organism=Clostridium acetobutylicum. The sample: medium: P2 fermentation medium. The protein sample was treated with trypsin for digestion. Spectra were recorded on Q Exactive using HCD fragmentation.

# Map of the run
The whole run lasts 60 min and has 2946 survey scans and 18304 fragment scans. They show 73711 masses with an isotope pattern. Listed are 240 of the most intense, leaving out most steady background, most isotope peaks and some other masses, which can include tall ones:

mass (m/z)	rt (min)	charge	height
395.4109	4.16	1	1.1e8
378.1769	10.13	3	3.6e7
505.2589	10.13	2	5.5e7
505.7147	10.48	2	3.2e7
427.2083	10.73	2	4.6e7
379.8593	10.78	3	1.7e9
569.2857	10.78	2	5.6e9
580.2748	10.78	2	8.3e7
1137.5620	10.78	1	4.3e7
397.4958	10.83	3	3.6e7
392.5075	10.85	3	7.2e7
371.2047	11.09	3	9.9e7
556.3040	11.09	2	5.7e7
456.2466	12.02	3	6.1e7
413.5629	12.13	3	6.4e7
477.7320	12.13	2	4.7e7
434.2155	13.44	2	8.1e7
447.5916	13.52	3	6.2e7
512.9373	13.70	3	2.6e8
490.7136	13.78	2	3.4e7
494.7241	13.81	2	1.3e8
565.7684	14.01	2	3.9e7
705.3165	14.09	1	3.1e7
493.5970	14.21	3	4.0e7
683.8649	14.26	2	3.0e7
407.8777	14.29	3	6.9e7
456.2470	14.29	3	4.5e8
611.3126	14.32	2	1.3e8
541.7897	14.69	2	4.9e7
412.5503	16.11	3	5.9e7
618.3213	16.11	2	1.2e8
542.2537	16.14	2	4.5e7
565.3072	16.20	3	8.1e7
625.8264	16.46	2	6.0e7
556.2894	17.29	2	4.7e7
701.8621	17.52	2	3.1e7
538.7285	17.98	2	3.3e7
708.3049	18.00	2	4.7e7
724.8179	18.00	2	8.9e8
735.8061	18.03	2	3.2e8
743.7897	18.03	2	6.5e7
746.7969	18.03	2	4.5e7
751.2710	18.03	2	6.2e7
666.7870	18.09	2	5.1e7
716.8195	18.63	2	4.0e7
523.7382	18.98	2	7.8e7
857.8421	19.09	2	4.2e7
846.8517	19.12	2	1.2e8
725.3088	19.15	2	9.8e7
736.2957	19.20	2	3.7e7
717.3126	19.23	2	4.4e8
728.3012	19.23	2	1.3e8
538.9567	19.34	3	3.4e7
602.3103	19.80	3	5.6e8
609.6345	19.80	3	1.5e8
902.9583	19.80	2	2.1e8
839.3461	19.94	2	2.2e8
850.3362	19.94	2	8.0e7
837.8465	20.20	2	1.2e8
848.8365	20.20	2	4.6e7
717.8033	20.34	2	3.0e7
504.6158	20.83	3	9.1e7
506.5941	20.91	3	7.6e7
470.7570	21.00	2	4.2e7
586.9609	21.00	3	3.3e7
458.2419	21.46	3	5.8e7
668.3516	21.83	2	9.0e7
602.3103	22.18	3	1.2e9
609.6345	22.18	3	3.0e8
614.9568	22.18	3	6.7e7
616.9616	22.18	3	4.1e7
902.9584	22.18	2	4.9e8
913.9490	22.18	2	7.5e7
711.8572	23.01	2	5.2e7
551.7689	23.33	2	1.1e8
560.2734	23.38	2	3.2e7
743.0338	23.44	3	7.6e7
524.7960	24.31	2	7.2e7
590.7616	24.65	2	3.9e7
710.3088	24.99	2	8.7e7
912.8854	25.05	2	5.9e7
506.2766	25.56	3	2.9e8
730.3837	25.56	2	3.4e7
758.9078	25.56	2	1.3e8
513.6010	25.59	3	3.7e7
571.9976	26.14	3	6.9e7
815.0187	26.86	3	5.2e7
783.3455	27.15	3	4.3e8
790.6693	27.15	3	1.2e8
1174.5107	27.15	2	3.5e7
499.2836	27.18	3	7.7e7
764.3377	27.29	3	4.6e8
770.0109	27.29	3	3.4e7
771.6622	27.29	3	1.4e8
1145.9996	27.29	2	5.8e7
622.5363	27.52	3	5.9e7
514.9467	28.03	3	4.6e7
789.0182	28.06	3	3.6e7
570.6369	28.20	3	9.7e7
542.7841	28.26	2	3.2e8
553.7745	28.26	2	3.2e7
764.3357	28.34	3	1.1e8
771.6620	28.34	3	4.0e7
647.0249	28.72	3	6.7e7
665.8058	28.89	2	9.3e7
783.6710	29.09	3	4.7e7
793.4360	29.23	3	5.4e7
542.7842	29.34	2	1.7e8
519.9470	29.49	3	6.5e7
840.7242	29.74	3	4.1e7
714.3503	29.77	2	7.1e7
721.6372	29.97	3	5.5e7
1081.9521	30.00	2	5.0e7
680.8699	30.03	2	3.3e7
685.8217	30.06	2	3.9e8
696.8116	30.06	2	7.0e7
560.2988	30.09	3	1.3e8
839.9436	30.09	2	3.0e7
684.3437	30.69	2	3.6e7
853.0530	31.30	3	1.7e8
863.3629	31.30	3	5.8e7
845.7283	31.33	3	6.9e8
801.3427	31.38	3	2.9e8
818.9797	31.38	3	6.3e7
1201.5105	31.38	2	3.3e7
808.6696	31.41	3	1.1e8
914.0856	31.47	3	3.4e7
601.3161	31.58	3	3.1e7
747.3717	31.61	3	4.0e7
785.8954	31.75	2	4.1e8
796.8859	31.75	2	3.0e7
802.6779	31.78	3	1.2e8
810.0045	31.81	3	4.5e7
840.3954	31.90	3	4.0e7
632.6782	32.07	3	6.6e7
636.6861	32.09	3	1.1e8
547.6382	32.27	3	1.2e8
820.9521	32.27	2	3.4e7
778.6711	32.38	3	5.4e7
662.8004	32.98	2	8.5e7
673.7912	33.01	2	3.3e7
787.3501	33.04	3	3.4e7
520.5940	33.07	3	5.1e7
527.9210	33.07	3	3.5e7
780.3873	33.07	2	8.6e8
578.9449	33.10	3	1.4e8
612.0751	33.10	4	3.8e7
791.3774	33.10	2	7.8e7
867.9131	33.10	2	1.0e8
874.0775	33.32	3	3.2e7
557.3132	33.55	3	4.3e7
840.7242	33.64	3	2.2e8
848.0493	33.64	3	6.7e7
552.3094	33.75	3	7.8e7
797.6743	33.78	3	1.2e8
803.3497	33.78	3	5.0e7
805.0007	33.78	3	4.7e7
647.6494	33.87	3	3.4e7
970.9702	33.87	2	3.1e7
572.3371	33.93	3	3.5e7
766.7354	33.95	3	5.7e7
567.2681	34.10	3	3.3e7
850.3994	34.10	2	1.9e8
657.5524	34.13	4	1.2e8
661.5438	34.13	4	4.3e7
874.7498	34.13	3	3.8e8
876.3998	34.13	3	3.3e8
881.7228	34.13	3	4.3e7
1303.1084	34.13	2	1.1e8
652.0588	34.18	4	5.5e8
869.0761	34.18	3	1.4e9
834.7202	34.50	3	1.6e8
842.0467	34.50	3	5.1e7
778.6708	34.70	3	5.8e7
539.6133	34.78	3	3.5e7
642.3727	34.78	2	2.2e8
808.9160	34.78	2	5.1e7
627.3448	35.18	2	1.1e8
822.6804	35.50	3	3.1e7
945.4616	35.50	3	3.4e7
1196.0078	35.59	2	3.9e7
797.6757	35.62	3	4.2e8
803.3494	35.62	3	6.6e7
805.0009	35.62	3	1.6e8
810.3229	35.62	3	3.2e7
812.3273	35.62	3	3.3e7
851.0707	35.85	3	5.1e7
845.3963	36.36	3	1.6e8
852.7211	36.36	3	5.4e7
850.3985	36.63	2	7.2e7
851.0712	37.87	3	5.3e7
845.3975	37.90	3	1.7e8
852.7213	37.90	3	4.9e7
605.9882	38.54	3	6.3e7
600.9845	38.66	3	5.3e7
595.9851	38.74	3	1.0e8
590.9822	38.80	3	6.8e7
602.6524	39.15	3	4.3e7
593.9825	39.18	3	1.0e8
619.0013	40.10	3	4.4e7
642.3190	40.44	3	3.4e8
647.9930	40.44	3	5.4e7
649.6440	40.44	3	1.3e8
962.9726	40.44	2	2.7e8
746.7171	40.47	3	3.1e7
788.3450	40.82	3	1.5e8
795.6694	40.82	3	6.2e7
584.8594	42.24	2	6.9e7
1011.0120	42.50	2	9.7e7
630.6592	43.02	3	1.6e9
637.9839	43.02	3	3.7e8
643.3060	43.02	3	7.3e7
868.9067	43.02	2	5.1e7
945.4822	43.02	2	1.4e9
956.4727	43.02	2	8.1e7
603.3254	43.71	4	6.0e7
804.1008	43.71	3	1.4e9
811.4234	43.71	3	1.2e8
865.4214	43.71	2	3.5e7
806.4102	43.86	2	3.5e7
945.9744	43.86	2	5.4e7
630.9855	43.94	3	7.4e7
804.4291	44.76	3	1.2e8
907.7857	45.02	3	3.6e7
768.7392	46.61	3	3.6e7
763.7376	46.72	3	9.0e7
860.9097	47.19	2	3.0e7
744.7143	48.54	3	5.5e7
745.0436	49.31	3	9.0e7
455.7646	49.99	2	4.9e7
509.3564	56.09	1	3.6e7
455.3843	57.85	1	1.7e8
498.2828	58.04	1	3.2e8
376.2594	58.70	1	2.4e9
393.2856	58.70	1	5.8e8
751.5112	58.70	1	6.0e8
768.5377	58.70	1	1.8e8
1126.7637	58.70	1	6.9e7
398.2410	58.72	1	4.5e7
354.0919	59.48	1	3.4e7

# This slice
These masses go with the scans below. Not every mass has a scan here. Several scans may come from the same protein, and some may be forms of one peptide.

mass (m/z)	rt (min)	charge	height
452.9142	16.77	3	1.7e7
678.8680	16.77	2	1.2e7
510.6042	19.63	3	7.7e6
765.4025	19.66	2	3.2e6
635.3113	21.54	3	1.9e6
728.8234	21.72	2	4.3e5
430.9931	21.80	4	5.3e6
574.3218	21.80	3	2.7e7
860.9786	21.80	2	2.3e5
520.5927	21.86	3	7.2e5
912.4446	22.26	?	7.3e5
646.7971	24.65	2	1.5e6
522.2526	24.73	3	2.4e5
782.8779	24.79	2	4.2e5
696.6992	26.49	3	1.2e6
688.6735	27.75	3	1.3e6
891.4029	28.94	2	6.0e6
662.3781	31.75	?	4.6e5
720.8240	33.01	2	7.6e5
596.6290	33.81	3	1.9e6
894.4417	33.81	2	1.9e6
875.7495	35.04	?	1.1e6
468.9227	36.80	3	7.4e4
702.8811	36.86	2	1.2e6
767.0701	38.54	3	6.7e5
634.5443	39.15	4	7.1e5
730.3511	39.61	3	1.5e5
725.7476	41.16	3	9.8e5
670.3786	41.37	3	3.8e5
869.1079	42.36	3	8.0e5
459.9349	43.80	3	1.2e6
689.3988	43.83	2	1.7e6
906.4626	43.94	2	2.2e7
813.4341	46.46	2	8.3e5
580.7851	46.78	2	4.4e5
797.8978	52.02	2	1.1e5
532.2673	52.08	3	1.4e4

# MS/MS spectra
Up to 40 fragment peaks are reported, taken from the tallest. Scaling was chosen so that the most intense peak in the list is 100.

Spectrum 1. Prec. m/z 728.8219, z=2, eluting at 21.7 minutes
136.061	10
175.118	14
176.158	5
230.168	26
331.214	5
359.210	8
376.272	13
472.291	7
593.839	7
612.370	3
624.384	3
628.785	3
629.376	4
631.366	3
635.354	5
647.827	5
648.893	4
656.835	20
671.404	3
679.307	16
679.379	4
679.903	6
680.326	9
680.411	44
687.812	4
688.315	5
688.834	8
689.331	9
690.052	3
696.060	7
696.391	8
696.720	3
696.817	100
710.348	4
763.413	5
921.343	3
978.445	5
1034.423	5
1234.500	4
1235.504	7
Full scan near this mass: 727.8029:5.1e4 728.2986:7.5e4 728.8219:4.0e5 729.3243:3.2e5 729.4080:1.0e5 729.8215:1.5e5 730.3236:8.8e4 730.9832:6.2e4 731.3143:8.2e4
Peptide call: (tmt)-EIYQY(ph)M(ox)ER
Certainty: fairly high, 90%
From: Uncharacterized consrved protein, associated with phosphate permease (CA_C3094, Q97EL6)
Peak annotations: y1 at 175.12, cleaved tag at 230.17, a1 at 331.21, b1 at 359.21, b2 at 472.29, b3 at 635.35, parent-CH4SO²⁺ at 696.82, b4 at 763.41, y6-CH4SO at 921.34, y7-CH4SO at 1034.42

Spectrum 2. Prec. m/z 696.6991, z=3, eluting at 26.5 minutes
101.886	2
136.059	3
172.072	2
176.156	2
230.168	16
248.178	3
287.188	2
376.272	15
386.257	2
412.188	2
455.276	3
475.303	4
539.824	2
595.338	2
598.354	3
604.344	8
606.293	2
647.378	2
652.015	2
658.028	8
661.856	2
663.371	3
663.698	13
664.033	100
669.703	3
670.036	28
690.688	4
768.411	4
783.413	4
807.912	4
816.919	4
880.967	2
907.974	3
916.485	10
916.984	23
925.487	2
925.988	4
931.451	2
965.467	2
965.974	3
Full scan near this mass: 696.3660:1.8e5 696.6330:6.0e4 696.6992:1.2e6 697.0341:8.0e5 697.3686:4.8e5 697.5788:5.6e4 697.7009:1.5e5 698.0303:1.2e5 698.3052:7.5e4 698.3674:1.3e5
Peptide call: (tmt)-GVS(ph)NVDEETK(tmt)DK(tmt)
Certainty: high, 99%
From: Chaperone protein ClpB (clpB, Q97KG0)
Peak annotations: cleaved tag at 230.17, b1 at 287.19, y1 at 376.27, b2 at 386.26, b3-H3PO4 at 455.28, y4²⁺ at 475.30, y5²⁺ at 539.82, y6-H2O²⁺ at 595.34, y6²⁺ at 604.34, y7²⁺ at 661.86, parent-H3PO4³⁺ at 664.03, parent-H2O³⁺ at 690.69, y9²⁺ at 768.41, b6-H3PO4 at 783.41, b11-H3PO4²⁺ at 807.91

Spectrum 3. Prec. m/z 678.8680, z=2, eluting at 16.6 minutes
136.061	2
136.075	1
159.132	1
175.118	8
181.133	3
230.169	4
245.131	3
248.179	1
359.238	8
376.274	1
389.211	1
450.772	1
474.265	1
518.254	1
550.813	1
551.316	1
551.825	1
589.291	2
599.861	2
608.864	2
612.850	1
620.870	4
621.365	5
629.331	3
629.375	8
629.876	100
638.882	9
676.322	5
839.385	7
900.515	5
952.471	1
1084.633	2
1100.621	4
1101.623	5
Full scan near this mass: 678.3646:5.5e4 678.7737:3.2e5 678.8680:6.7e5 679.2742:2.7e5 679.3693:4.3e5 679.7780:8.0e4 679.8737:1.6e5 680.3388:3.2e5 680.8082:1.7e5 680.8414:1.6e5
Peptide call: (tmt)-EK(tmt)S(ph)DAIR
Certainty: high, 99%
From: ATPases with chaperone activity clpC, two ATP-binding domain (clpC, Q97EC4)
Peak annotations: y1 at 175.12, cleaved tag at 230.17, y3 at 359.24, y6-H3PO4²⁺ at 450.77, y4 at 474.27, parent-H3PO4²⁺ at 629.88, b4-H3PO4 at 900.52, b6-H3PO4 at 1084.63

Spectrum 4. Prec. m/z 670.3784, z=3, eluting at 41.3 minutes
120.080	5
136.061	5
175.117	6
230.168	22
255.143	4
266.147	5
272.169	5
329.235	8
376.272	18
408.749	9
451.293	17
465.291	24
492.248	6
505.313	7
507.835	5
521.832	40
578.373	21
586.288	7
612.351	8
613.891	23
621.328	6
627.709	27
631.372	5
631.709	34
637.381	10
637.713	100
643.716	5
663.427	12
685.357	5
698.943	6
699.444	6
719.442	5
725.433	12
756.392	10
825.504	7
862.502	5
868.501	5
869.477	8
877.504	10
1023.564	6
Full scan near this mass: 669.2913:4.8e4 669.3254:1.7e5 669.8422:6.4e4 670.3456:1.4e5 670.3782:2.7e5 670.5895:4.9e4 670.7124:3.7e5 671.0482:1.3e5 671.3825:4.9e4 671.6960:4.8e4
Peptide call: (tmt)-DK(tmt)NILIAVASSS(ph)PR
Certainty: low, 55%
Other possibilities: (tmt)-DK(tmt)NILIAVAS(ph)SSPR (very low, 20%); (tmt)-DK(tmt)NILIAVASS(ph)SPR (very low, 20%)
From: Predicted phosphatase (CA_C0855, Q97KR2)
Peak annotations (best match): y1 at 175.12, cleaved tag at 230.17, y2-NH3 at 255.14, y2 at 272.17, b3²⁺ at 408.75, b4²⁺ at 465.29, b5²⁺ at 521.83, b6²⁺ at 578.37, y6-H3PO4 at 586.29, b7²⁺ at 613.89, parent-H3PO4³⁺ at 637.71, b8²⁺ at 663.43, y7-H3PO4 at 685.36, b9²⁺ at 698.94, b9²⁺ M+1 at 699.44, y8-H3PO4 at 756.39, b12²⁺ at 869.48

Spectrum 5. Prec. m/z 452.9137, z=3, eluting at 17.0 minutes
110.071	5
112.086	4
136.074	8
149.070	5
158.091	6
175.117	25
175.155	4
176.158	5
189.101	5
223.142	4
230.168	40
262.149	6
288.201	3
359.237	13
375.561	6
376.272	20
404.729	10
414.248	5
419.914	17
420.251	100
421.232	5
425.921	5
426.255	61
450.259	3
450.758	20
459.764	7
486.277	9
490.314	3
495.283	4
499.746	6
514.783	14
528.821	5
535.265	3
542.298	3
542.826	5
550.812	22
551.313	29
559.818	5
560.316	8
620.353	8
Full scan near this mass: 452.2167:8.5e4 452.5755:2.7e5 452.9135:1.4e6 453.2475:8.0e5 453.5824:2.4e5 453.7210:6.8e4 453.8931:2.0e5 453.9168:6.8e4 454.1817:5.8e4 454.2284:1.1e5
Peptide call: (tmt)-EK(tmt)S(ph)DAIR
Certainty: fairly high, 90%
From: ATPases with chaperone activity clpC, two ATP-binding domain (clpC, Q97EC4)
Peak annotations: immonium R-NH3 at 112.09, y1-NH3 at 158.09, y1 at 175.12, cleaved tag at 230.17, y2 at 288.20, y3 at 359.24, parent-H3PO4³⁺ at 420.25, b4-H3PO4²⁺ at 450.76, b5-H3PO4²⁺ at 486.28, b4²⁺ at 499.75, b5²⁺ at 535.27

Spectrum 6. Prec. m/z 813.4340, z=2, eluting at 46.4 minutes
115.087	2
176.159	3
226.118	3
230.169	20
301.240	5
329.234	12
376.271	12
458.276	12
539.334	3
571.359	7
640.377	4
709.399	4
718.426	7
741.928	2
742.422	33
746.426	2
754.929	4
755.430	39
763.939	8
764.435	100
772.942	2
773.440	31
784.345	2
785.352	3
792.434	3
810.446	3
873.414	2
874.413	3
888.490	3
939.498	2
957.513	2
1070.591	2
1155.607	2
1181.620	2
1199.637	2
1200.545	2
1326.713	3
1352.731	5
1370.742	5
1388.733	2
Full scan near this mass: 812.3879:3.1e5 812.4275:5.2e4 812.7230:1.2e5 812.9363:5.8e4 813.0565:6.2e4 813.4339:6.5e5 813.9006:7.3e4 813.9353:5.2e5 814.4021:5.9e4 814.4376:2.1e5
Peptide call: (tmt)-VELFTS(ph)TYK(tmt)
Certainty: medium, 80%
Other possibilities: (tmt)-VELFT(ph)STYK(tmt) (very low, 15%)
From: P-type Ca(2+) transporter (CA_C2137, Q97H76)
Peak annotations (best match): cleaved tag at 230.17, a1 at 301.24, b1 at 329.23, y1 at 376.27, b2 at 458.28, y2 at 539.33, b3 at 571.36, y3 at 640.38, y4-H3PO4 at 709.40, b4 at 718.43, parent-H3PO4²⁺ at 764.44, y5-H3PO4 at 810.45, b6-H3PO4 at 888.49, y6-H3PO4 at 957.51, y7-H3PO4 at 1070.59, y8-H3PO4 at 1199.64

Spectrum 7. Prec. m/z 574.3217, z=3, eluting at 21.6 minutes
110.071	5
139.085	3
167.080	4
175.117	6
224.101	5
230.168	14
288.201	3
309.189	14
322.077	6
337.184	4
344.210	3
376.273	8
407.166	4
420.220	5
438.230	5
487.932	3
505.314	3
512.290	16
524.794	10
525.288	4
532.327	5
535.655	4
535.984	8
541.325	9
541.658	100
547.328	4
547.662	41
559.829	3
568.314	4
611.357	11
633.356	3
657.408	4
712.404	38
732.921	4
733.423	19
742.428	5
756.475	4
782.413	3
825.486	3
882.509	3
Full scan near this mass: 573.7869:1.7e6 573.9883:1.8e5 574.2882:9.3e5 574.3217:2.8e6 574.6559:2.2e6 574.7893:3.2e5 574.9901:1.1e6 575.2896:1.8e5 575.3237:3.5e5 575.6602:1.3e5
Peptide call: (tmt)-NLTVVHRS(ph)EK(tmt)
Certainty: high, 99%
From: Thioredoxin reductase (CA_C0869, Q97KP8)
Peak annotations: immonium H at 110.07, cleaved tag at 230.17, b1 at 344.21, y1 at 376.27, y2 at 505.31, parent-H3PO4³⁺ at 541.66, b8-H3PO4²⁺ at 559.83, parent-H2O³⁺ at 568.31, b4 at 657.41, b5 at 756.48

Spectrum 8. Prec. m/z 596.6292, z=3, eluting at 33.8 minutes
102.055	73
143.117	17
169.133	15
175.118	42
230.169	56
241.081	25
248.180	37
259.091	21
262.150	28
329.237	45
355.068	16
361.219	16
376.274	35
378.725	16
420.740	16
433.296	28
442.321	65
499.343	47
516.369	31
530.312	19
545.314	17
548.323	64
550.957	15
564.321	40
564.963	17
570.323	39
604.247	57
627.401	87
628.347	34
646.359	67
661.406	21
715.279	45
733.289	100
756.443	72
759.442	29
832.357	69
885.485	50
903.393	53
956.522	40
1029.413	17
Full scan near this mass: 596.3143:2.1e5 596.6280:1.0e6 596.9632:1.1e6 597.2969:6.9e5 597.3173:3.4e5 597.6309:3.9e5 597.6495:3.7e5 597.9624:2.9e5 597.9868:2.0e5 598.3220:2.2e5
Peptide call: (tmt)-VIGQEEAVEY(ph)VSR
Certainty: high, 99%
From: ATPases with chaperone activity clpC, two ATP-binding domain (clpC, Q97EC4)
Peak annotations: immonium E at 102.06, y1 at 175.12, cleaved tag at 230.17, int. EE-H2O at 241.08, int. EE at 259.09, y2 at 262.15, b1 at 329.24, y3 at 361.22, b2 at 442.32, b3 at 499.34, y4 at 604.25, b4 at 627.40, y5-H2O at 715.28, y5 at 733.29, b5 at 756.44, y6 at 832.36, b6 at 885.49, y7 at 903.39, b7 at 956.52

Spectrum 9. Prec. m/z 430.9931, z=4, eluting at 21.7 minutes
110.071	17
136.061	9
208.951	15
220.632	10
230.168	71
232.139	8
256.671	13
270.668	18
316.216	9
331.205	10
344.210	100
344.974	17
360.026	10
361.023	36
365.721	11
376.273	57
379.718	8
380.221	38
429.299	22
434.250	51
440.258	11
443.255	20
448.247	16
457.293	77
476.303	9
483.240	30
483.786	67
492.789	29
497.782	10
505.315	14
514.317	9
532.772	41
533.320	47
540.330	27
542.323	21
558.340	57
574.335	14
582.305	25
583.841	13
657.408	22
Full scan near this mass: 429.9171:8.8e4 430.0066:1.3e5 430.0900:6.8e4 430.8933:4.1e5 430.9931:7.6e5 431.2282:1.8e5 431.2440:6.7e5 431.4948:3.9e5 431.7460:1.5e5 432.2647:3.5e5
Same neutral mass as scan 7, in a different charge state and at about the same time. The peaks in common include that scan's b1, b4, y1 and y2.
Peptide call: (tmt)-NLTVVHRS(ph)EK(tmt)
Certainty: high, 99%
From: Thioredoxin reductase (CA_C0869, Q97KP8)
Peak annotations: immonium H at 110.07, cleaved tag at 230.17, a1 at 316.22, b1 at 344.21, y4-H3PO4²⁺ at 365.72, y1 at 376.27, a2 at 429.30, y5-H3PO4²⁺ at 434.25, b2 at 457.29, y5²⁺ at 483.24, y6-H3PO4²⁺ at 483.79, y2 at 505.32, y6²⁺ at 532.77, y7-H3PO4²⁺ at 533.32, b3-H2O at 540.33, b3 at 558.34, y3-H3PO4 at 574.34, y7²⁺ at 582.31, y8-H3PO4²⁺ at 583.84, b4 at 657.41

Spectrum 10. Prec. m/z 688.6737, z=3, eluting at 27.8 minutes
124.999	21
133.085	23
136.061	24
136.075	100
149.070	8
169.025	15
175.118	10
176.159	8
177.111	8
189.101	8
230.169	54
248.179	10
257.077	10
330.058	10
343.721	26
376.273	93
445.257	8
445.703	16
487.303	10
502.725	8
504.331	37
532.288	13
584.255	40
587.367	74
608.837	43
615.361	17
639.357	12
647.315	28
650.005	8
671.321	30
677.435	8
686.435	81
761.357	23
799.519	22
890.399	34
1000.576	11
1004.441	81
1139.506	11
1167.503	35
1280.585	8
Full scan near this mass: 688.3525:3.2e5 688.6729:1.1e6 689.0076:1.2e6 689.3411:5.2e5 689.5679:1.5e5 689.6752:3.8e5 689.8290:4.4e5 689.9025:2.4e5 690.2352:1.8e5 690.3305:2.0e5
Peptide call: (tmt)-NTSDNENYIVT(ph)QK(tmt)
Certainty: high, 99%
From: ATPases with chaperone activity clpC, two ATP-binding domain (clpC, Q97EC4)
Peak annotations: immonium Y at 136.08, cleaved tag at 230.17, y4-H3PO4²⁺ at 343.72, y1 at 376.27, b2 at 445.26, y2-NH3 at 487.30, y2 at 504.33, b3 at 532.29, y3-H3PO4 at 587.37, b4 at 647.32, y4-H3PO4 at 686.44, b5 at 761.36, y5-H3PO4 at 799.52, b6 at 890.40, b7 at 1004.44, a8 at 1139.51, b8 at 1167.50, b9 at 1280.59

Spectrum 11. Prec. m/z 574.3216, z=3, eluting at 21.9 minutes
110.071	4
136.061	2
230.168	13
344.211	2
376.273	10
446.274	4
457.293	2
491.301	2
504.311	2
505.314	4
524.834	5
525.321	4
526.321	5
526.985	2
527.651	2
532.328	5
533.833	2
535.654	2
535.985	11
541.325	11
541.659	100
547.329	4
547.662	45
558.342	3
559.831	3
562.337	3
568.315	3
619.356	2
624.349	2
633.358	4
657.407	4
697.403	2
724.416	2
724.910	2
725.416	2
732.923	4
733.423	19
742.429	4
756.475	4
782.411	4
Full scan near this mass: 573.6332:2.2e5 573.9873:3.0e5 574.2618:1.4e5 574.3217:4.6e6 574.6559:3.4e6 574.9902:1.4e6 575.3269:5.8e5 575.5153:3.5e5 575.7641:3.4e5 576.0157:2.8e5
Same precursor as scan 7 and at about the same time. Shared peaks include scan 7's b1, b4, b5, y1 and y2.
Peptide call: (tmt)-NLTVVHRS(ph)EK(tmt)
Certainty: high, 99%
From: Thioredoxin reductase (CA_C0869, Q97KP8)
Peak annotations: immonium H at 110.07, cleaved tag at 230.17, b1 at 344.21, y1 at 376.27, b2 at 457.29, y2 at 505.31, b7²⁺ at 525.32, parent-H3PO4³⁺ at 541.66, b3 at 558.34, b8-H3PO4²⁺ at 559.83, parent-H2O³⁺ at 568.32, b9-H3PO4²⁺ at 624.35, b4 at 657.41, b5 at 756.48

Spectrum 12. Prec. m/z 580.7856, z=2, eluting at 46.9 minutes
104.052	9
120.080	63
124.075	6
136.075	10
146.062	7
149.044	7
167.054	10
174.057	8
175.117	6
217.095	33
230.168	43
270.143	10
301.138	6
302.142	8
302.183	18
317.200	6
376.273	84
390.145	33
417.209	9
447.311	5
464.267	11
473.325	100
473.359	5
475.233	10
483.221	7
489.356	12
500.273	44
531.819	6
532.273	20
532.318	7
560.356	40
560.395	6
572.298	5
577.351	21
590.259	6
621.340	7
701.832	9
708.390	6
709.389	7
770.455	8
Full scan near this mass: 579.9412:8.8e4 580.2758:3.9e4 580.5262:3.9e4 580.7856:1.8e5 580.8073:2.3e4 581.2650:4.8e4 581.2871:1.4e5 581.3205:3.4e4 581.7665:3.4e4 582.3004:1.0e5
Peptide call: (ac)-MFS(ph)LSPK(tmt)
Certainty: medium, 75%
From: Uncharacterized consrved protein, associated with phosphate permease (CA_C3094, Q97EL6), if the peptide is right
Peak annotations: immonium M at 104.05, immonium F at 120.08, a1 at 146.06, b1 at 174.06, cleaved tag at 230.17, y1 at 376.27, b3-H3PO4 at 390.15, y2 at 473.33, y3 at 560.36, b5-H3PO4 at 590.26

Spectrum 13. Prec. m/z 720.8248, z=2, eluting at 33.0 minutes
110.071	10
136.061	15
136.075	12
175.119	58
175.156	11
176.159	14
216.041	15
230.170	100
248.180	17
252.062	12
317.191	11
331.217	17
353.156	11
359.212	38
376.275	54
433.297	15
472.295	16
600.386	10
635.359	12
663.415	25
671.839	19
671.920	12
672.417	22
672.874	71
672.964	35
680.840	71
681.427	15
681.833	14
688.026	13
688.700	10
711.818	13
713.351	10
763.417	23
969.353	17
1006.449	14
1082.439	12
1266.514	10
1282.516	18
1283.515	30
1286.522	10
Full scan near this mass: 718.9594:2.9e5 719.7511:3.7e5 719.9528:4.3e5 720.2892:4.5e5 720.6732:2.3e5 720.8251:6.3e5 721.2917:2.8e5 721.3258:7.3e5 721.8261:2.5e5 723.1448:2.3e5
Relative to scan 1, the neutral mass is about 15.99 Da lighter. Recurring here: scan 1's b1, b2, b3, b4 and y1.
Peptide call: (tmt)-EIYQY(ph)MER
Certainty: high, 99%
From: Uncharacterized consrved protein, associated with phosphate permease (CA_C3094, Q97EL6)
Peak annotations: immonium Y at 136.08, y1 at 175.12, immonium Y(ph) at 216.04, cleaved tag at 230.17, a1 at 331.22, b1 at 359.21, b2 at 472.30, b3 at 635.36, parent-H3PO4²⁺ at 671.84, parent-H2O²⁺ at 711.82, b4 at 763.42, y6 at 969.35, b5 at 1006.45, y7 at 1082.44

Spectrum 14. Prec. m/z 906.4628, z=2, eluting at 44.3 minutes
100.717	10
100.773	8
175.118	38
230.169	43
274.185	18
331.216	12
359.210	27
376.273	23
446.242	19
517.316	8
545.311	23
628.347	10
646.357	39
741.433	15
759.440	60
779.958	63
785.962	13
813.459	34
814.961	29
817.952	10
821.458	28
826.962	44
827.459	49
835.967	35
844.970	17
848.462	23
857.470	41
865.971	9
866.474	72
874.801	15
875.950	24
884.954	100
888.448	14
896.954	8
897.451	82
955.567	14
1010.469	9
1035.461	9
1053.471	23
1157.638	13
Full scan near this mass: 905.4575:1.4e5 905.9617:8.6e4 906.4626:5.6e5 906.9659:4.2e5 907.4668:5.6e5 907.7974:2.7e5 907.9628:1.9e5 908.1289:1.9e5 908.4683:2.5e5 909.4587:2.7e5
Peptide call: not identified

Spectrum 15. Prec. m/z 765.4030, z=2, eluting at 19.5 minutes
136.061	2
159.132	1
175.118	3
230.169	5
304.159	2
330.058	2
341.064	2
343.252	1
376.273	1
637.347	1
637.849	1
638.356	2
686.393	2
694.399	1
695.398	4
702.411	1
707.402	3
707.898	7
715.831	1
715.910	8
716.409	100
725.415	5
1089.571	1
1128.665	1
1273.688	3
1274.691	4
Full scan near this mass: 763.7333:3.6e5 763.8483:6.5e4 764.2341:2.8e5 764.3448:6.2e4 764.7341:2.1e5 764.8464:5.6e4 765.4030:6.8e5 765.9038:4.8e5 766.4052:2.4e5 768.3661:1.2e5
Peptide call: (tmt)-LTEK(tmt)ES(ph)ER
Certainty: low, 55%
Other possibilities: (tmt)-LT(ph)EK(tmt)ESER (very low, 35%)
From: ATPases with chaperone activity clpC, two ATP-binding domain (clpC, Q97EC4)
Peak annotations (best match): y1 at 175.12, cleaved tag at 230.17, y2 at 304.16, b1 at 343.25, parent-H3PO4²⁺ at 716.41, y7-H3PO4 at 1089.57, b6-H3PO4 at 1128.67

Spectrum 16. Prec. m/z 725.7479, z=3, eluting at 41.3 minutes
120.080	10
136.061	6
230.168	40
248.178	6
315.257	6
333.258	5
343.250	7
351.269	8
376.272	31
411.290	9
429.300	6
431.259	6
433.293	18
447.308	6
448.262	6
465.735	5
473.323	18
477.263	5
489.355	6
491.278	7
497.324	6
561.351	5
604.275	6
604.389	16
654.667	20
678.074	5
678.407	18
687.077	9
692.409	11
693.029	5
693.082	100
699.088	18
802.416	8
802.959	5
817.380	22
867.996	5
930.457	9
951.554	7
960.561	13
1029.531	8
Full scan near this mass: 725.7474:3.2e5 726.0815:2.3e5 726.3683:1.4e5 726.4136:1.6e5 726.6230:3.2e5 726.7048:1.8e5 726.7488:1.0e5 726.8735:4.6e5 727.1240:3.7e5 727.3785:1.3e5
Peptide call: (tmt)-IIET(ph)SDTIYK(tmt)PK(tmt)
Certainty: low, 45%
Other possibilities: (tmt)-IIETS(ph)DTIYK(tmt)PK(tmt) (low, 40%)
From: Thioredoxin reductase (CA_C0869, Q97KP8)
Peak annotations (best match): cleaved tag at 230.17, a1 at 315.26, b1 at 343.25, y1 at 376.27, y2 at 473.32, y4²⁺ at 497.32, y6²⁺ at 604.39, parent-H3PO4³⁺ at 693.08, b10-H3PO4²⁺ at 802.96, y11-H3PO4²⁺ at 868.00

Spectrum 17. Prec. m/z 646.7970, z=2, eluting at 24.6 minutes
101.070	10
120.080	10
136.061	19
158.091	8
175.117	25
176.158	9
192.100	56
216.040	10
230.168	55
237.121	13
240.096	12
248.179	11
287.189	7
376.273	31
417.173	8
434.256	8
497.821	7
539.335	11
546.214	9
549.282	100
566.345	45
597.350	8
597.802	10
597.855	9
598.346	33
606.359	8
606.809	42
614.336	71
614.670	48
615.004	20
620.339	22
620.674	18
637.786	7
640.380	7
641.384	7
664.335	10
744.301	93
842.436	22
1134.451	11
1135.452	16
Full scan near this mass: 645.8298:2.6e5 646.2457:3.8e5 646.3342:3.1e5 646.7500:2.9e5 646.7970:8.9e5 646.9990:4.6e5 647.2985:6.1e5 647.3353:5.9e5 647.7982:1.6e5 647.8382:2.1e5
Peptide call: (tmt)-GFDPTY(ph)GAR
Certainty: fairly high, 85%
Other possibilities: (tmt)-GFDPT(ph)YGAR (very low, 15%)
From: ATPases with chaperone activity clpC, two ATP-binding domain (clpC, Q97EC4)
Peak annotations (best match): immonium F at 120.08, y1-NH3 at 158.09, y1 at 175.12, immonium Y(ph) at 216.04, cleaved tag at 230.17, b1 at 287.19, b2 at 434.26, b3 at 549.28, parent-H3PO4²⁺ at 597.80, parent-H2O²⁺ at 637.79, y6 at 744.30

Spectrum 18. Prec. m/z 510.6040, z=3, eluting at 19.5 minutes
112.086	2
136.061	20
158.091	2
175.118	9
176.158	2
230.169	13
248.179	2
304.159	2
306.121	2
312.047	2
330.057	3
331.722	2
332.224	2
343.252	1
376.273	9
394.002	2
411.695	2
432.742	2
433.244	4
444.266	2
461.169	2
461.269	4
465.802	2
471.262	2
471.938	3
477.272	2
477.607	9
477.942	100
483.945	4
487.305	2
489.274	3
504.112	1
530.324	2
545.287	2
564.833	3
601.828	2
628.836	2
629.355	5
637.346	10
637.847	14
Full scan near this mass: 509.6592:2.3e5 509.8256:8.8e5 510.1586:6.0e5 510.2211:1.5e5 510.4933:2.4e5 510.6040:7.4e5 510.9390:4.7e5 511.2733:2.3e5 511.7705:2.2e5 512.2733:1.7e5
Peptide call: (tmt)-LTEK(tmt)ES(ph)ER
Certainty: high, 98%
From: ATPases with chaperone activity clpC, two ATP-binding domain (clpC, Q97EC4)
Peak annotations: immonium R-NH3 at 112.09, y1-NH3 at 158.09, y1 at 175.12, cleaved tag at 230.17, y2 at 304.16, b1 at 343.25, b4²⁺ at 465.80, parent-H3PO4³⁺ at 477.94, int. EK(tmt) at 487.31, b5²⁺ at 530.32, y7-H3PO4²⁺ at 545.29, b6-H3PO4²⁺ at 564.83, b7-H3PO4²⁺ at 629.36

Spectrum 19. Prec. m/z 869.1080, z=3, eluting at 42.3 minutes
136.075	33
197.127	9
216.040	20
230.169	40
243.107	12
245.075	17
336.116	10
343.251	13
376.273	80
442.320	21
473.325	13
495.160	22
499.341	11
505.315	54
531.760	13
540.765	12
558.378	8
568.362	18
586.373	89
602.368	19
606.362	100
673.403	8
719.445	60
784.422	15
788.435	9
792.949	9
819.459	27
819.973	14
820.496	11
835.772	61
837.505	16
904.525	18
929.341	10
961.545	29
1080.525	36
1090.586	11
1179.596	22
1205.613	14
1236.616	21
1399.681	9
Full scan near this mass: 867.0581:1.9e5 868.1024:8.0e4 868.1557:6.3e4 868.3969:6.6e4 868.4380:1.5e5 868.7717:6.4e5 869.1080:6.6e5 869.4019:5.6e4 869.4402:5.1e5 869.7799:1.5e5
Peptide call: (tmt)-LVGSPPGY(ph)VGYDEGGQLTEK(tmt) via the M+1 peak
Certainty: high, 99%
From: ATPases with chaperone activity clpC, two ATP-binding domain (clpC, Q97EC4)
Peak annotations: immonium Y at 136.08, immonium Y(ph) at 216.04, cleaved tag at 230.17, int. GGQ at 243.11, int. DE at 245.08, int. GYD at 336.12, b1 at 343.25, y1 at 376.27, b2 at 442.32, int. PPGY(ph) at 495.16, b3 at 499.34, y2 at 505.32, a4 at 558.38, b4-H2O at 568.36, b4 at 586.37, y3 at 606.36, y4 at 719.45, b7 at 837.51, y6 at 904.53, y7 at 961.55, b8 at 1080.53, y8 at 1090.59, b9 at 1179.60, y9 at 1205.61, b10 at 1236.62, b11 at 1399.68

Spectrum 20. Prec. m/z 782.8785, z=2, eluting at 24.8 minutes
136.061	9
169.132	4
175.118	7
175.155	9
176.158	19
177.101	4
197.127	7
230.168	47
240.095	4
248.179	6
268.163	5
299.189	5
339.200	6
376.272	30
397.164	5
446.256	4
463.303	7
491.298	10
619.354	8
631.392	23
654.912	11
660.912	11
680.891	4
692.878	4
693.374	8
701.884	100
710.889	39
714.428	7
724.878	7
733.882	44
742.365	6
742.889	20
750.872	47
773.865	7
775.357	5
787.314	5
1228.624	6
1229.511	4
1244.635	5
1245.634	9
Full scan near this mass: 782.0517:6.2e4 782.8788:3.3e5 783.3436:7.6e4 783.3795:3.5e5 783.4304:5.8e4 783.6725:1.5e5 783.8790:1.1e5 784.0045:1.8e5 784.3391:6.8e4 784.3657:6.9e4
Peptide call: (tmt)-S(ph)FNEM(ox)PASK(tmt)
Certainty: high, 99%
From: NADPH-dependent glutamate synthase beta chain (CA_C0764, Q97L02)
Peak annotations: cleaved tag at 230.17, y1 at 376.27, b1 at 397.16, b2-H3PO4 at 446.26, y2 at 463.30, y4 at 631.39, y5-CH4SO at 714.43, parent-H3PO4²⁺ at 733.88, parent-CH4SO²⁺ at 750.87, parent-H2O²⁺ at 773.87, b4 at 787.31

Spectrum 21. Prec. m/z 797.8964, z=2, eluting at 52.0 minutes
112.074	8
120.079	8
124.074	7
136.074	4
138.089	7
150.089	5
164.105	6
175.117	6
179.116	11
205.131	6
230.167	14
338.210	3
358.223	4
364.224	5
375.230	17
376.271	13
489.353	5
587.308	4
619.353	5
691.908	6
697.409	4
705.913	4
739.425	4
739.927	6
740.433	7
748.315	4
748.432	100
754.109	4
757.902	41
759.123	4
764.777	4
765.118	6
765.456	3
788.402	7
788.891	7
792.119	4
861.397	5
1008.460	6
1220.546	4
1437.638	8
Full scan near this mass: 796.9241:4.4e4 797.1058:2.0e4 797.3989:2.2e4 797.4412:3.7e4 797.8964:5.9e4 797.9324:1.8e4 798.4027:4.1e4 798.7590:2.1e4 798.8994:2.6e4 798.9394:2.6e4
Peptide call: (tmt)-GAFY(ph)IFPDISR
Certainty: high, 99%
From: Aminotransferase (CA_C2380, Q97GI7)
Peak annotations: immonium F at 120.08, immonium Y at 136.07, y1 at 175.12, cleaved tag at 230.17, b2 at 358.22, y3 at 375.23, y5 at 587.31, b4 at 748.32, b5 at 861.40, b6 at 1008.46, b8 at 1220.55

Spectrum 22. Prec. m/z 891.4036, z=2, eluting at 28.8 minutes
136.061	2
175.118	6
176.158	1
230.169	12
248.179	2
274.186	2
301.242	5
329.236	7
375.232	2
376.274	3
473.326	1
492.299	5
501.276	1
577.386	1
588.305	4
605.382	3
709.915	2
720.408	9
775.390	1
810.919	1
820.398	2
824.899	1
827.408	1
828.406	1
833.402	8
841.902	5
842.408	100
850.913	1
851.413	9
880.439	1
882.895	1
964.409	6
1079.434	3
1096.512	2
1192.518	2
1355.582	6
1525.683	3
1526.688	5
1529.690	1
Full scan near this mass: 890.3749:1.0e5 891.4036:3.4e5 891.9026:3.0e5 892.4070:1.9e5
Peptide call: (tmt)-VYIDC(cam)SESGS(ph)TVR
Certainty: medium, 75%
Other possibilities: (tmt)-VYIDC(cam)SES(ph)GSTVR (very low, 20%)
From: 3-phosphoshikimate 1-carboxyvinyltransferase (aroA, Q97KM2)
Peak annotations (best match): y1 at 175.12, cleaved tag at 230.17, y2 at 274.19, a1 at 301.24, b1 at 329.24, y3 at 375.23, b2 at 492.30, y5-H3PO4 at 501.28, a3 at 577.39, y6-H3PO4 at 588.31, b3 at 605.38, b4 at 720.41, parent-H3PO4²⁺ at 842.41, b5 at 880.44, y9-H3PO4 at 964.41, y10-H3PO4 at 1079.43, b7 at 1096.51, y11-H3PO4 at 1192.52, y12-H3PO4 at 1355.58

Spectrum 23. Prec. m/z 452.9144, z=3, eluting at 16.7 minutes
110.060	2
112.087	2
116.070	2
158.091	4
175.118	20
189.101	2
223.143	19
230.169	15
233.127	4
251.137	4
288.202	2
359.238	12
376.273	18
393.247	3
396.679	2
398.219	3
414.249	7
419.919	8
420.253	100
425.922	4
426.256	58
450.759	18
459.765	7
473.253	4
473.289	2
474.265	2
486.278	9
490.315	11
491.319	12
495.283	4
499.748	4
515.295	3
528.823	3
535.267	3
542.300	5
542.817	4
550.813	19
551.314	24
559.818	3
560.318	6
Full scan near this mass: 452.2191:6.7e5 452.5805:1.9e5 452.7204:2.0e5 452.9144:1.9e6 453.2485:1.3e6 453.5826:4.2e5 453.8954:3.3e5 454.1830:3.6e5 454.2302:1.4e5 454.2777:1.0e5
Same neutral mass as scan 3, in a different charge state and at about the same time. The peaks in common include that scan's y1, y3 and y4.
Peptide call: (tmt)-EK(tmt)S(ph)DAIR
Certainty: high, 99%
From: ATPases with chaperone activity clpC, two ATP-binding domain (clpC, Q97EC4)
Peak annotations: immonium R-NH3 at 112.09, y1-NH3 at 158.09, y1 at 175.12, cleaved tag at 230.17, y2 at 288.20, y3 at 359.24, b3-H3PO4²⁺ at 393.25, parent-H3PO4³⁺ at 420.25, b4-H3PO4²⁺ at 450.76, y4 at 474.27, b5-H3PO4²⁺ at 486.28, b4²⁺ at 499.75, b5²⁺ at 535.27, b6-H3PO4²⁺ at 542.82

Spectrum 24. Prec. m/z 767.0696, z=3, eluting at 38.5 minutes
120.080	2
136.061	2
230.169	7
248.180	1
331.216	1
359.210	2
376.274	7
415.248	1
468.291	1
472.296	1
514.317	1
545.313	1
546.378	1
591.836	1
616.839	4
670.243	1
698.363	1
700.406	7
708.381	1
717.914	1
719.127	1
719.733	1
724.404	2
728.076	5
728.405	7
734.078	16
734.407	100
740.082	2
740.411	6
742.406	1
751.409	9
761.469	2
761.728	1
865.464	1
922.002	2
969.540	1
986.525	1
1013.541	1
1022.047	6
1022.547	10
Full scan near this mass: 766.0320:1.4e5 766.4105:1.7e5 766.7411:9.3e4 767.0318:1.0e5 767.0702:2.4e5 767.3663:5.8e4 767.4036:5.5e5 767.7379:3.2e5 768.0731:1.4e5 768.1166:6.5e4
Peptide call: (tmt)-EILDS(ph)LSGREENTGIK(tmt)
Certainty: low, 55%
Other possibilities: (tmt)-EILDSLS(ph)GREENTGIK(tmt) (low, 40%)
From: ATPases with chaperone activity clpC, two ATP-binding domain (clpC, Q97EC4)
Peak annotations (best match): cleaved tag at 230.17, a1 at 331.22, b1 at 359.21, y1 at 376.27, b2 at 472.30, y3 at 546.38, b9-H3PO4²⁺ at 591.84, y9²⁺ at 616.84, b4 at 700.41, y11-NH3²⁺ at 708.38, parent-H3PO4³⁺ at 734.41, y12-H3PO4²⁺ at 751.41, y5 at 761.47, y14-H3PO4²⁺ at 865.46, y15-H3PO4²⁺ at 922.00, b7-H3PO4 at 969.54

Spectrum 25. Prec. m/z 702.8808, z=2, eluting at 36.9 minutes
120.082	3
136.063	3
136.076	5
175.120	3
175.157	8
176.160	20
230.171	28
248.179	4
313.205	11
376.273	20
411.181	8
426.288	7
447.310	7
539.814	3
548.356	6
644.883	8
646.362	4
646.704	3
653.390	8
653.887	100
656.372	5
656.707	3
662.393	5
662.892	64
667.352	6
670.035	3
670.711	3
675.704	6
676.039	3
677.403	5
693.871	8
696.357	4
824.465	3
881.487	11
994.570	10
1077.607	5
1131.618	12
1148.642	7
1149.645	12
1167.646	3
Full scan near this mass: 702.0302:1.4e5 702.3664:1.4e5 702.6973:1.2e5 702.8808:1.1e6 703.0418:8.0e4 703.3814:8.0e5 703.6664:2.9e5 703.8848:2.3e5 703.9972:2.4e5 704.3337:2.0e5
Peptide call: (tmt)-T(ph)LGFETAK(tmt)
Certainty: high, 99%
From: ATPases with chaperone activity clpC, two ATP-binding domain (clpC, Q97EC4)
Peak annotations: immonium F at 120.08, cleaved tag at 230.17, y1 at 376.27, b1 at 411.18, b2-H3PO4 at 426.29, y2 at 447.31, y3 at 548.36, parent-H3PO4²⁺ at 653.89, y4 at 677.40, parent-H2O²⁺ at 693.87, y5 at 824.47, y6 at 881.49, y7 at 994.57

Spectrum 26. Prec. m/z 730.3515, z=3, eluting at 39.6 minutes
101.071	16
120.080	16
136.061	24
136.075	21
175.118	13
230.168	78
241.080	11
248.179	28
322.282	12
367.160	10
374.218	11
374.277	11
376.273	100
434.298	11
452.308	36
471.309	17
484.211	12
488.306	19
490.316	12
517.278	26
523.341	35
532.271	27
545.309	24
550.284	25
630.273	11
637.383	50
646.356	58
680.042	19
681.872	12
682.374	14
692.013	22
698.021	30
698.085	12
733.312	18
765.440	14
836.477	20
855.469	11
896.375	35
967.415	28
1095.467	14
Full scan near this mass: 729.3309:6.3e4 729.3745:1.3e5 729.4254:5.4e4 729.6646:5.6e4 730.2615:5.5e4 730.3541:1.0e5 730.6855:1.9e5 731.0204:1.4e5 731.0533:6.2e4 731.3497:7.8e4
Peptide call: (tmt)-M(ox)IY(ph)YAQEEAQNFK(tmt)
Certainty: high, 99%
From: ATPases with chaperone activity clpC, two ATP-binding domain (clpC, Q97EC4)
Peak annotations: immonium Q at 101.07, immonium F at 120.08, immonium Y at 136.08, cleaved tag at 230.17, y1 at 376.27, y2 at 523.34, y3 at 637.38, b3 at 733.31, y4 at 765.44, y5 at 836.48, b4 at 896.38, b5 at 967.42, b6 at 1095.47

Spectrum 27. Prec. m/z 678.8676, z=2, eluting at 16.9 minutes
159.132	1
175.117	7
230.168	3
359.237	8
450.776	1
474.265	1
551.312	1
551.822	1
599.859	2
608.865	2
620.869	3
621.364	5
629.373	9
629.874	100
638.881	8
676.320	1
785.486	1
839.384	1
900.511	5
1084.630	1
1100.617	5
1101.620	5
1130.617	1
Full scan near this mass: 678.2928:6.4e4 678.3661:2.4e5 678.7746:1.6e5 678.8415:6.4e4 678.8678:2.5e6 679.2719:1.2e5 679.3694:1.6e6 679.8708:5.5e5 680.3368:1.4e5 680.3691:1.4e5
The same neutral mass as scan 23, in a different charge state and at about the same time. Recurring here: scan 23's y1, y3 and y4.
Peptide call: (tmt)-EK(tmt)S(ph)DAIR
Certainty: high, 99%
From: ATPases with chaperone activity clpC, two ATP-binding domain (clpC, Q97EC4)
Peak annotations: y1 at 175.12, cleaved tag at 230.17, y3 at 359.24, y6-H3PO4²⁺ at 450.78, y4 at 474.27, parent-H3PO4²⁺ at 629.87, b3-H3PO4 at 785.49, b4-H3PO4 at 900.51, b6-H3PO4 at 1084.63

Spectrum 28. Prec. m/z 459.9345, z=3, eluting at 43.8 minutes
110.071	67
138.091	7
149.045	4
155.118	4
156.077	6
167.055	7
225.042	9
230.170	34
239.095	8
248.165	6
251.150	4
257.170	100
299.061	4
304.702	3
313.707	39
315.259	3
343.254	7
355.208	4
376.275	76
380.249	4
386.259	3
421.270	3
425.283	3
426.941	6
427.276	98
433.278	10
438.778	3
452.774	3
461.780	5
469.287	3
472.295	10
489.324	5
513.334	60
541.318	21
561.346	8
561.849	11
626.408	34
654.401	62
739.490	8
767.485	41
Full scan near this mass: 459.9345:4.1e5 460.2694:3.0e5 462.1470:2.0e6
Peptide call: (tmt)-LES(ph)ILHK(tmt)
Certainty: high, 99%
From: ATPases with chaperone activity clpC, two ATP-binding domain (clpC, Q97EC4)
Peak annotations: immonium H at 110.07, cleaved tag at 230.17, int. LH at 251.15, y2²⁺ at 257.17, a1 at 315.26, b1 at 343.25, y1 at 376.28, parent-H3PO4³⁺ at 427.28, b6-H3PO4²⁺ at 452.77, y6-H3PO4²⁺ at 469.29, b2 at 472.30, y2 at 513.33, b3-H3PO4 at 541.32, b4-H3PO4 at 654.40, b5-H3PO4 at 767.49

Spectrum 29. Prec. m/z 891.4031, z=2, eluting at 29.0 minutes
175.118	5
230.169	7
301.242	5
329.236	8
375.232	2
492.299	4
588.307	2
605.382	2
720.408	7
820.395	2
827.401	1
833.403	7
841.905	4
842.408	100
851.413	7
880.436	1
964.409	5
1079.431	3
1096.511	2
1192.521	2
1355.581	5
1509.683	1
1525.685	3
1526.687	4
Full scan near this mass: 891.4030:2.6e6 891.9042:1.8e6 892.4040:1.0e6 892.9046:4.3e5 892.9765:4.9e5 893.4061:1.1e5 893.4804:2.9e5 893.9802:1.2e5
Peptide call: (tmt)-VYIDC(cam)SESGS(ph)TVR
Certainty: low, 50%
Other possibilities: (tmt)-VYIDC(cam)SES(ph)GSTVR (low, 45%)
From: 3-phosphoshikimate 1-carboxyvinyltransferase (aroA, Q97KM2)
Peak annotations (best match): y1 at 175.12, cleaved tag at 230.17, a1 at 301.24, b1 at 329.24, y3 at 375.23, b2 at 492.30, y6-H3PO4 at 588.31, b3 at 605.38, b4 at 720.41, parent-H3PO4²⁺ at 842.41, b5 at 880.44, y9-H3PO4 at 964.41, y10-H3PO4 at 1079.43, b7 at 1096.51, y11-H3PO4 at 1192.52, y12-H3PO4 at 1355.58

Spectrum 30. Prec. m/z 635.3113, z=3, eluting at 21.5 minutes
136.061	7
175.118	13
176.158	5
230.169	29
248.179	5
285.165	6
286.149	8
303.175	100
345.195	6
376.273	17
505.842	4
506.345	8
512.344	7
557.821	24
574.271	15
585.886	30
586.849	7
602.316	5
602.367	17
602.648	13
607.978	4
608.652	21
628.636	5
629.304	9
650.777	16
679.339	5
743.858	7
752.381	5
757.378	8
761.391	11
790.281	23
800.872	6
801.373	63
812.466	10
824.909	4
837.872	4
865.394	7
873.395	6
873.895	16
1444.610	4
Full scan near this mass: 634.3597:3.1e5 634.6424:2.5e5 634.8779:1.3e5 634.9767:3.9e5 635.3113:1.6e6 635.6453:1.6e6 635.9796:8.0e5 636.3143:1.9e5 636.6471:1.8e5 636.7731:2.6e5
Peptide call: (tmt)-DY(ph)SDK(tmt)PLEDQR
Certainty: fairly high, 95%
From: Peptidyl-prolyl cis-trans isomerase (ppiB, Q97FH0)
Peak annotations: y1 at 175.12, cleaved tag at 230.17, y2-H2O at 285.17, y2-NH3 at 286.15, y2 at 303.18, b1 at 345.20, y7²⁺ at 557.82, b5²⁺ at 574.27, parent-H3PO4³⁺ at 602.65, parent-H2O³⁺ at 629.30, b7²⁺ at 679.34, b8²⁺ at 743.86, y6 at 757.38, b4 at 790.28, b9²⁺ at 801.37, b10²⁺ at 865.39

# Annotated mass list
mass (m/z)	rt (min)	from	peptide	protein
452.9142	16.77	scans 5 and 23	(tmt)-EK(tmt)S(ph)DAIR	clpC
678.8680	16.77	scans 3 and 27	(tmt)-EK(tmt)S(ph)DAIR	clpC
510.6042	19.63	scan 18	(tmt)-LTEK(tmt)ES(ph)ER	clpC
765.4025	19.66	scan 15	(tmt)-LTEK(tmt)ES(ph)ER (site uncertain)	clpC
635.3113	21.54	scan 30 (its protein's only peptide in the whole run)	(tmt)-DY(ph)SDK(tmt)PLEDQR	ppiB (rests on one peptide)
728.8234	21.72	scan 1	(tmt)-EIYQY(ph)M(ox)ER	Uncharacterized consrved protein, associated with phosphate permease (Q97EL6)
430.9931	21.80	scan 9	(tmt)-NLTVVHRS(ph)EK(tmt)	Thioredoxin reductase (Q97KP8)
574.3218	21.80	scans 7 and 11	(tmt)-NLTVVHRS(ph)EK(tmt)	Thioredoxin reductase (Q97KP8)
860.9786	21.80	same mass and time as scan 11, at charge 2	(tmt)-NLTVVHRS(ph)EK(tmt)	Thioredoxin reductase (Q97KP8)
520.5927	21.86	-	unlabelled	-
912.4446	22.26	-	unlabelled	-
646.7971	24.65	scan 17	(tmt)-GFDPTY(ph)GAR (site uncertain)	clpC
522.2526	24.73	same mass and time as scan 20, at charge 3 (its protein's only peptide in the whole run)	(tmt)-S(ph)FNEM(ox)PASK(tmt)	NADPH-dependent glutamate synthase beta chain (Q97L02) (rests on one peptide)
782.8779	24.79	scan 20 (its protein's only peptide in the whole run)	(tmt)-S(ph)FNEM(ox)PASK(tmt)	NADPH-dependent glutamate synthase beta chain (Q97L02) (rests on one peptide)
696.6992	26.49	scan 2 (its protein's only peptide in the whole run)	(tmt)-GVS(ph)NVDEETK(tmt)DK(tmt)	clpB (rests on one peptide)
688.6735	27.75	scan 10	(tmt)-NTSDNENYIVT(ph)QK(tmt)	clpC
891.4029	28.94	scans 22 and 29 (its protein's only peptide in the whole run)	(tmt)-VYIDC(cam)SESGS(ph)TVR (site uncertain)	aroA (rests on one peptide)
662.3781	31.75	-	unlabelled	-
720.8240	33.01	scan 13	(tmt)-EIYQY(ph)MER	Uncharacterized consrved protein, associated with phosphate permease (Q97EL6)
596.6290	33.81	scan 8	(tmt)-VIGQEEAVEY(ph)VSR	clpC
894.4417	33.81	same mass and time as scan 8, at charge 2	(tmt)-VIGQEEAVEY(ph)VSR	clpC
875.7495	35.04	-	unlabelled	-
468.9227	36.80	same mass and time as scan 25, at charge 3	(tmt)-T(ph)LGFETAK(tmt)	clpC
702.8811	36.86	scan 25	(tmt)-T(ph)LGFETAK(tmt)	clpC
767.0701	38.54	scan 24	(tmt)-EILDS(ph)LSGREENTGIK(tmt) (site uncertain)	clpC
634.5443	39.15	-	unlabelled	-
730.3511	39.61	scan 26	(tmt)-M(ox)IY(ph)YAQEEAQNFK(tmt)	clpC
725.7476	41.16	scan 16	(tmt)-IIET(ph)SDTIYK(tmt)PK(tmt) (site uncertain)	Thioredoxin reductase (Q97KP8)
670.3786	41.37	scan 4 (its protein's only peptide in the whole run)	(tmt)-DK(tmt)NILIAVASSS(ph)PR (site uncertain)	Predicted phosphatase (Q97KR2) (rests on one peptide)
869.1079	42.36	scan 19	(tmt)-LVGSPPGY(ph)VGYDEGGQLTEK(tmt) via the M+1 peak	clpC
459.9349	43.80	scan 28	(tmt)-LES(ph)ILHK(tmt)	clpC
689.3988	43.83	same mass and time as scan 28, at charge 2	(tmt)-LES(ph)ILHK(tmt)	clpC
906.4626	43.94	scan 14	unlabelled	-
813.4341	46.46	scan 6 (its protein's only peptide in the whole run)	(tmt)-VELFTS(ph)TYK(tmt) (site uncertain)	P-type Ca(2+) transporter (Q97H76) (rests on one peptide)
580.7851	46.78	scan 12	(ac)-MFS(ph)LSPK(tmt) (uncertain)	Uncharacterized consrved protein, associated with phosphate permease (Q97EL6), if the peptide is right
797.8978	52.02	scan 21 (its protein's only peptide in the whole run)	(tmt)-GAFY(ph)IFPDISR	Aminotransferase (Q97GI7) (rests on one peptide)
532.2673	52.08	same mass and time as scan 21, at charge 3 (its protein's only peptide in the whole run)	(tmt)-GAFY(ph)IFPDISR	Aminotransferase (Q97GI7) (rests on one peptide)

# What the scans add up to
- Scans 3, 5, 8, 10, 15, 17, 18, 19, 23, 24, 25, 26, 27 and 28: 10 peptides of ATPases with chaperone activity clpC, two ATP-binding domain (clpC, Q97EC4). These scans cover residues 13-25, 139-154, 430-436, 466-478, 495-502, 506-512, 514-526, 590-609, 674-681 and 761-769 of its 813 residues.
- Scans 7, 9, 11 and 16: 2 peptides of Thioredoxin reductase (CA_C0869, Q97KP8). These scans cover residues 96-107 and 171-180 of its 308 residues.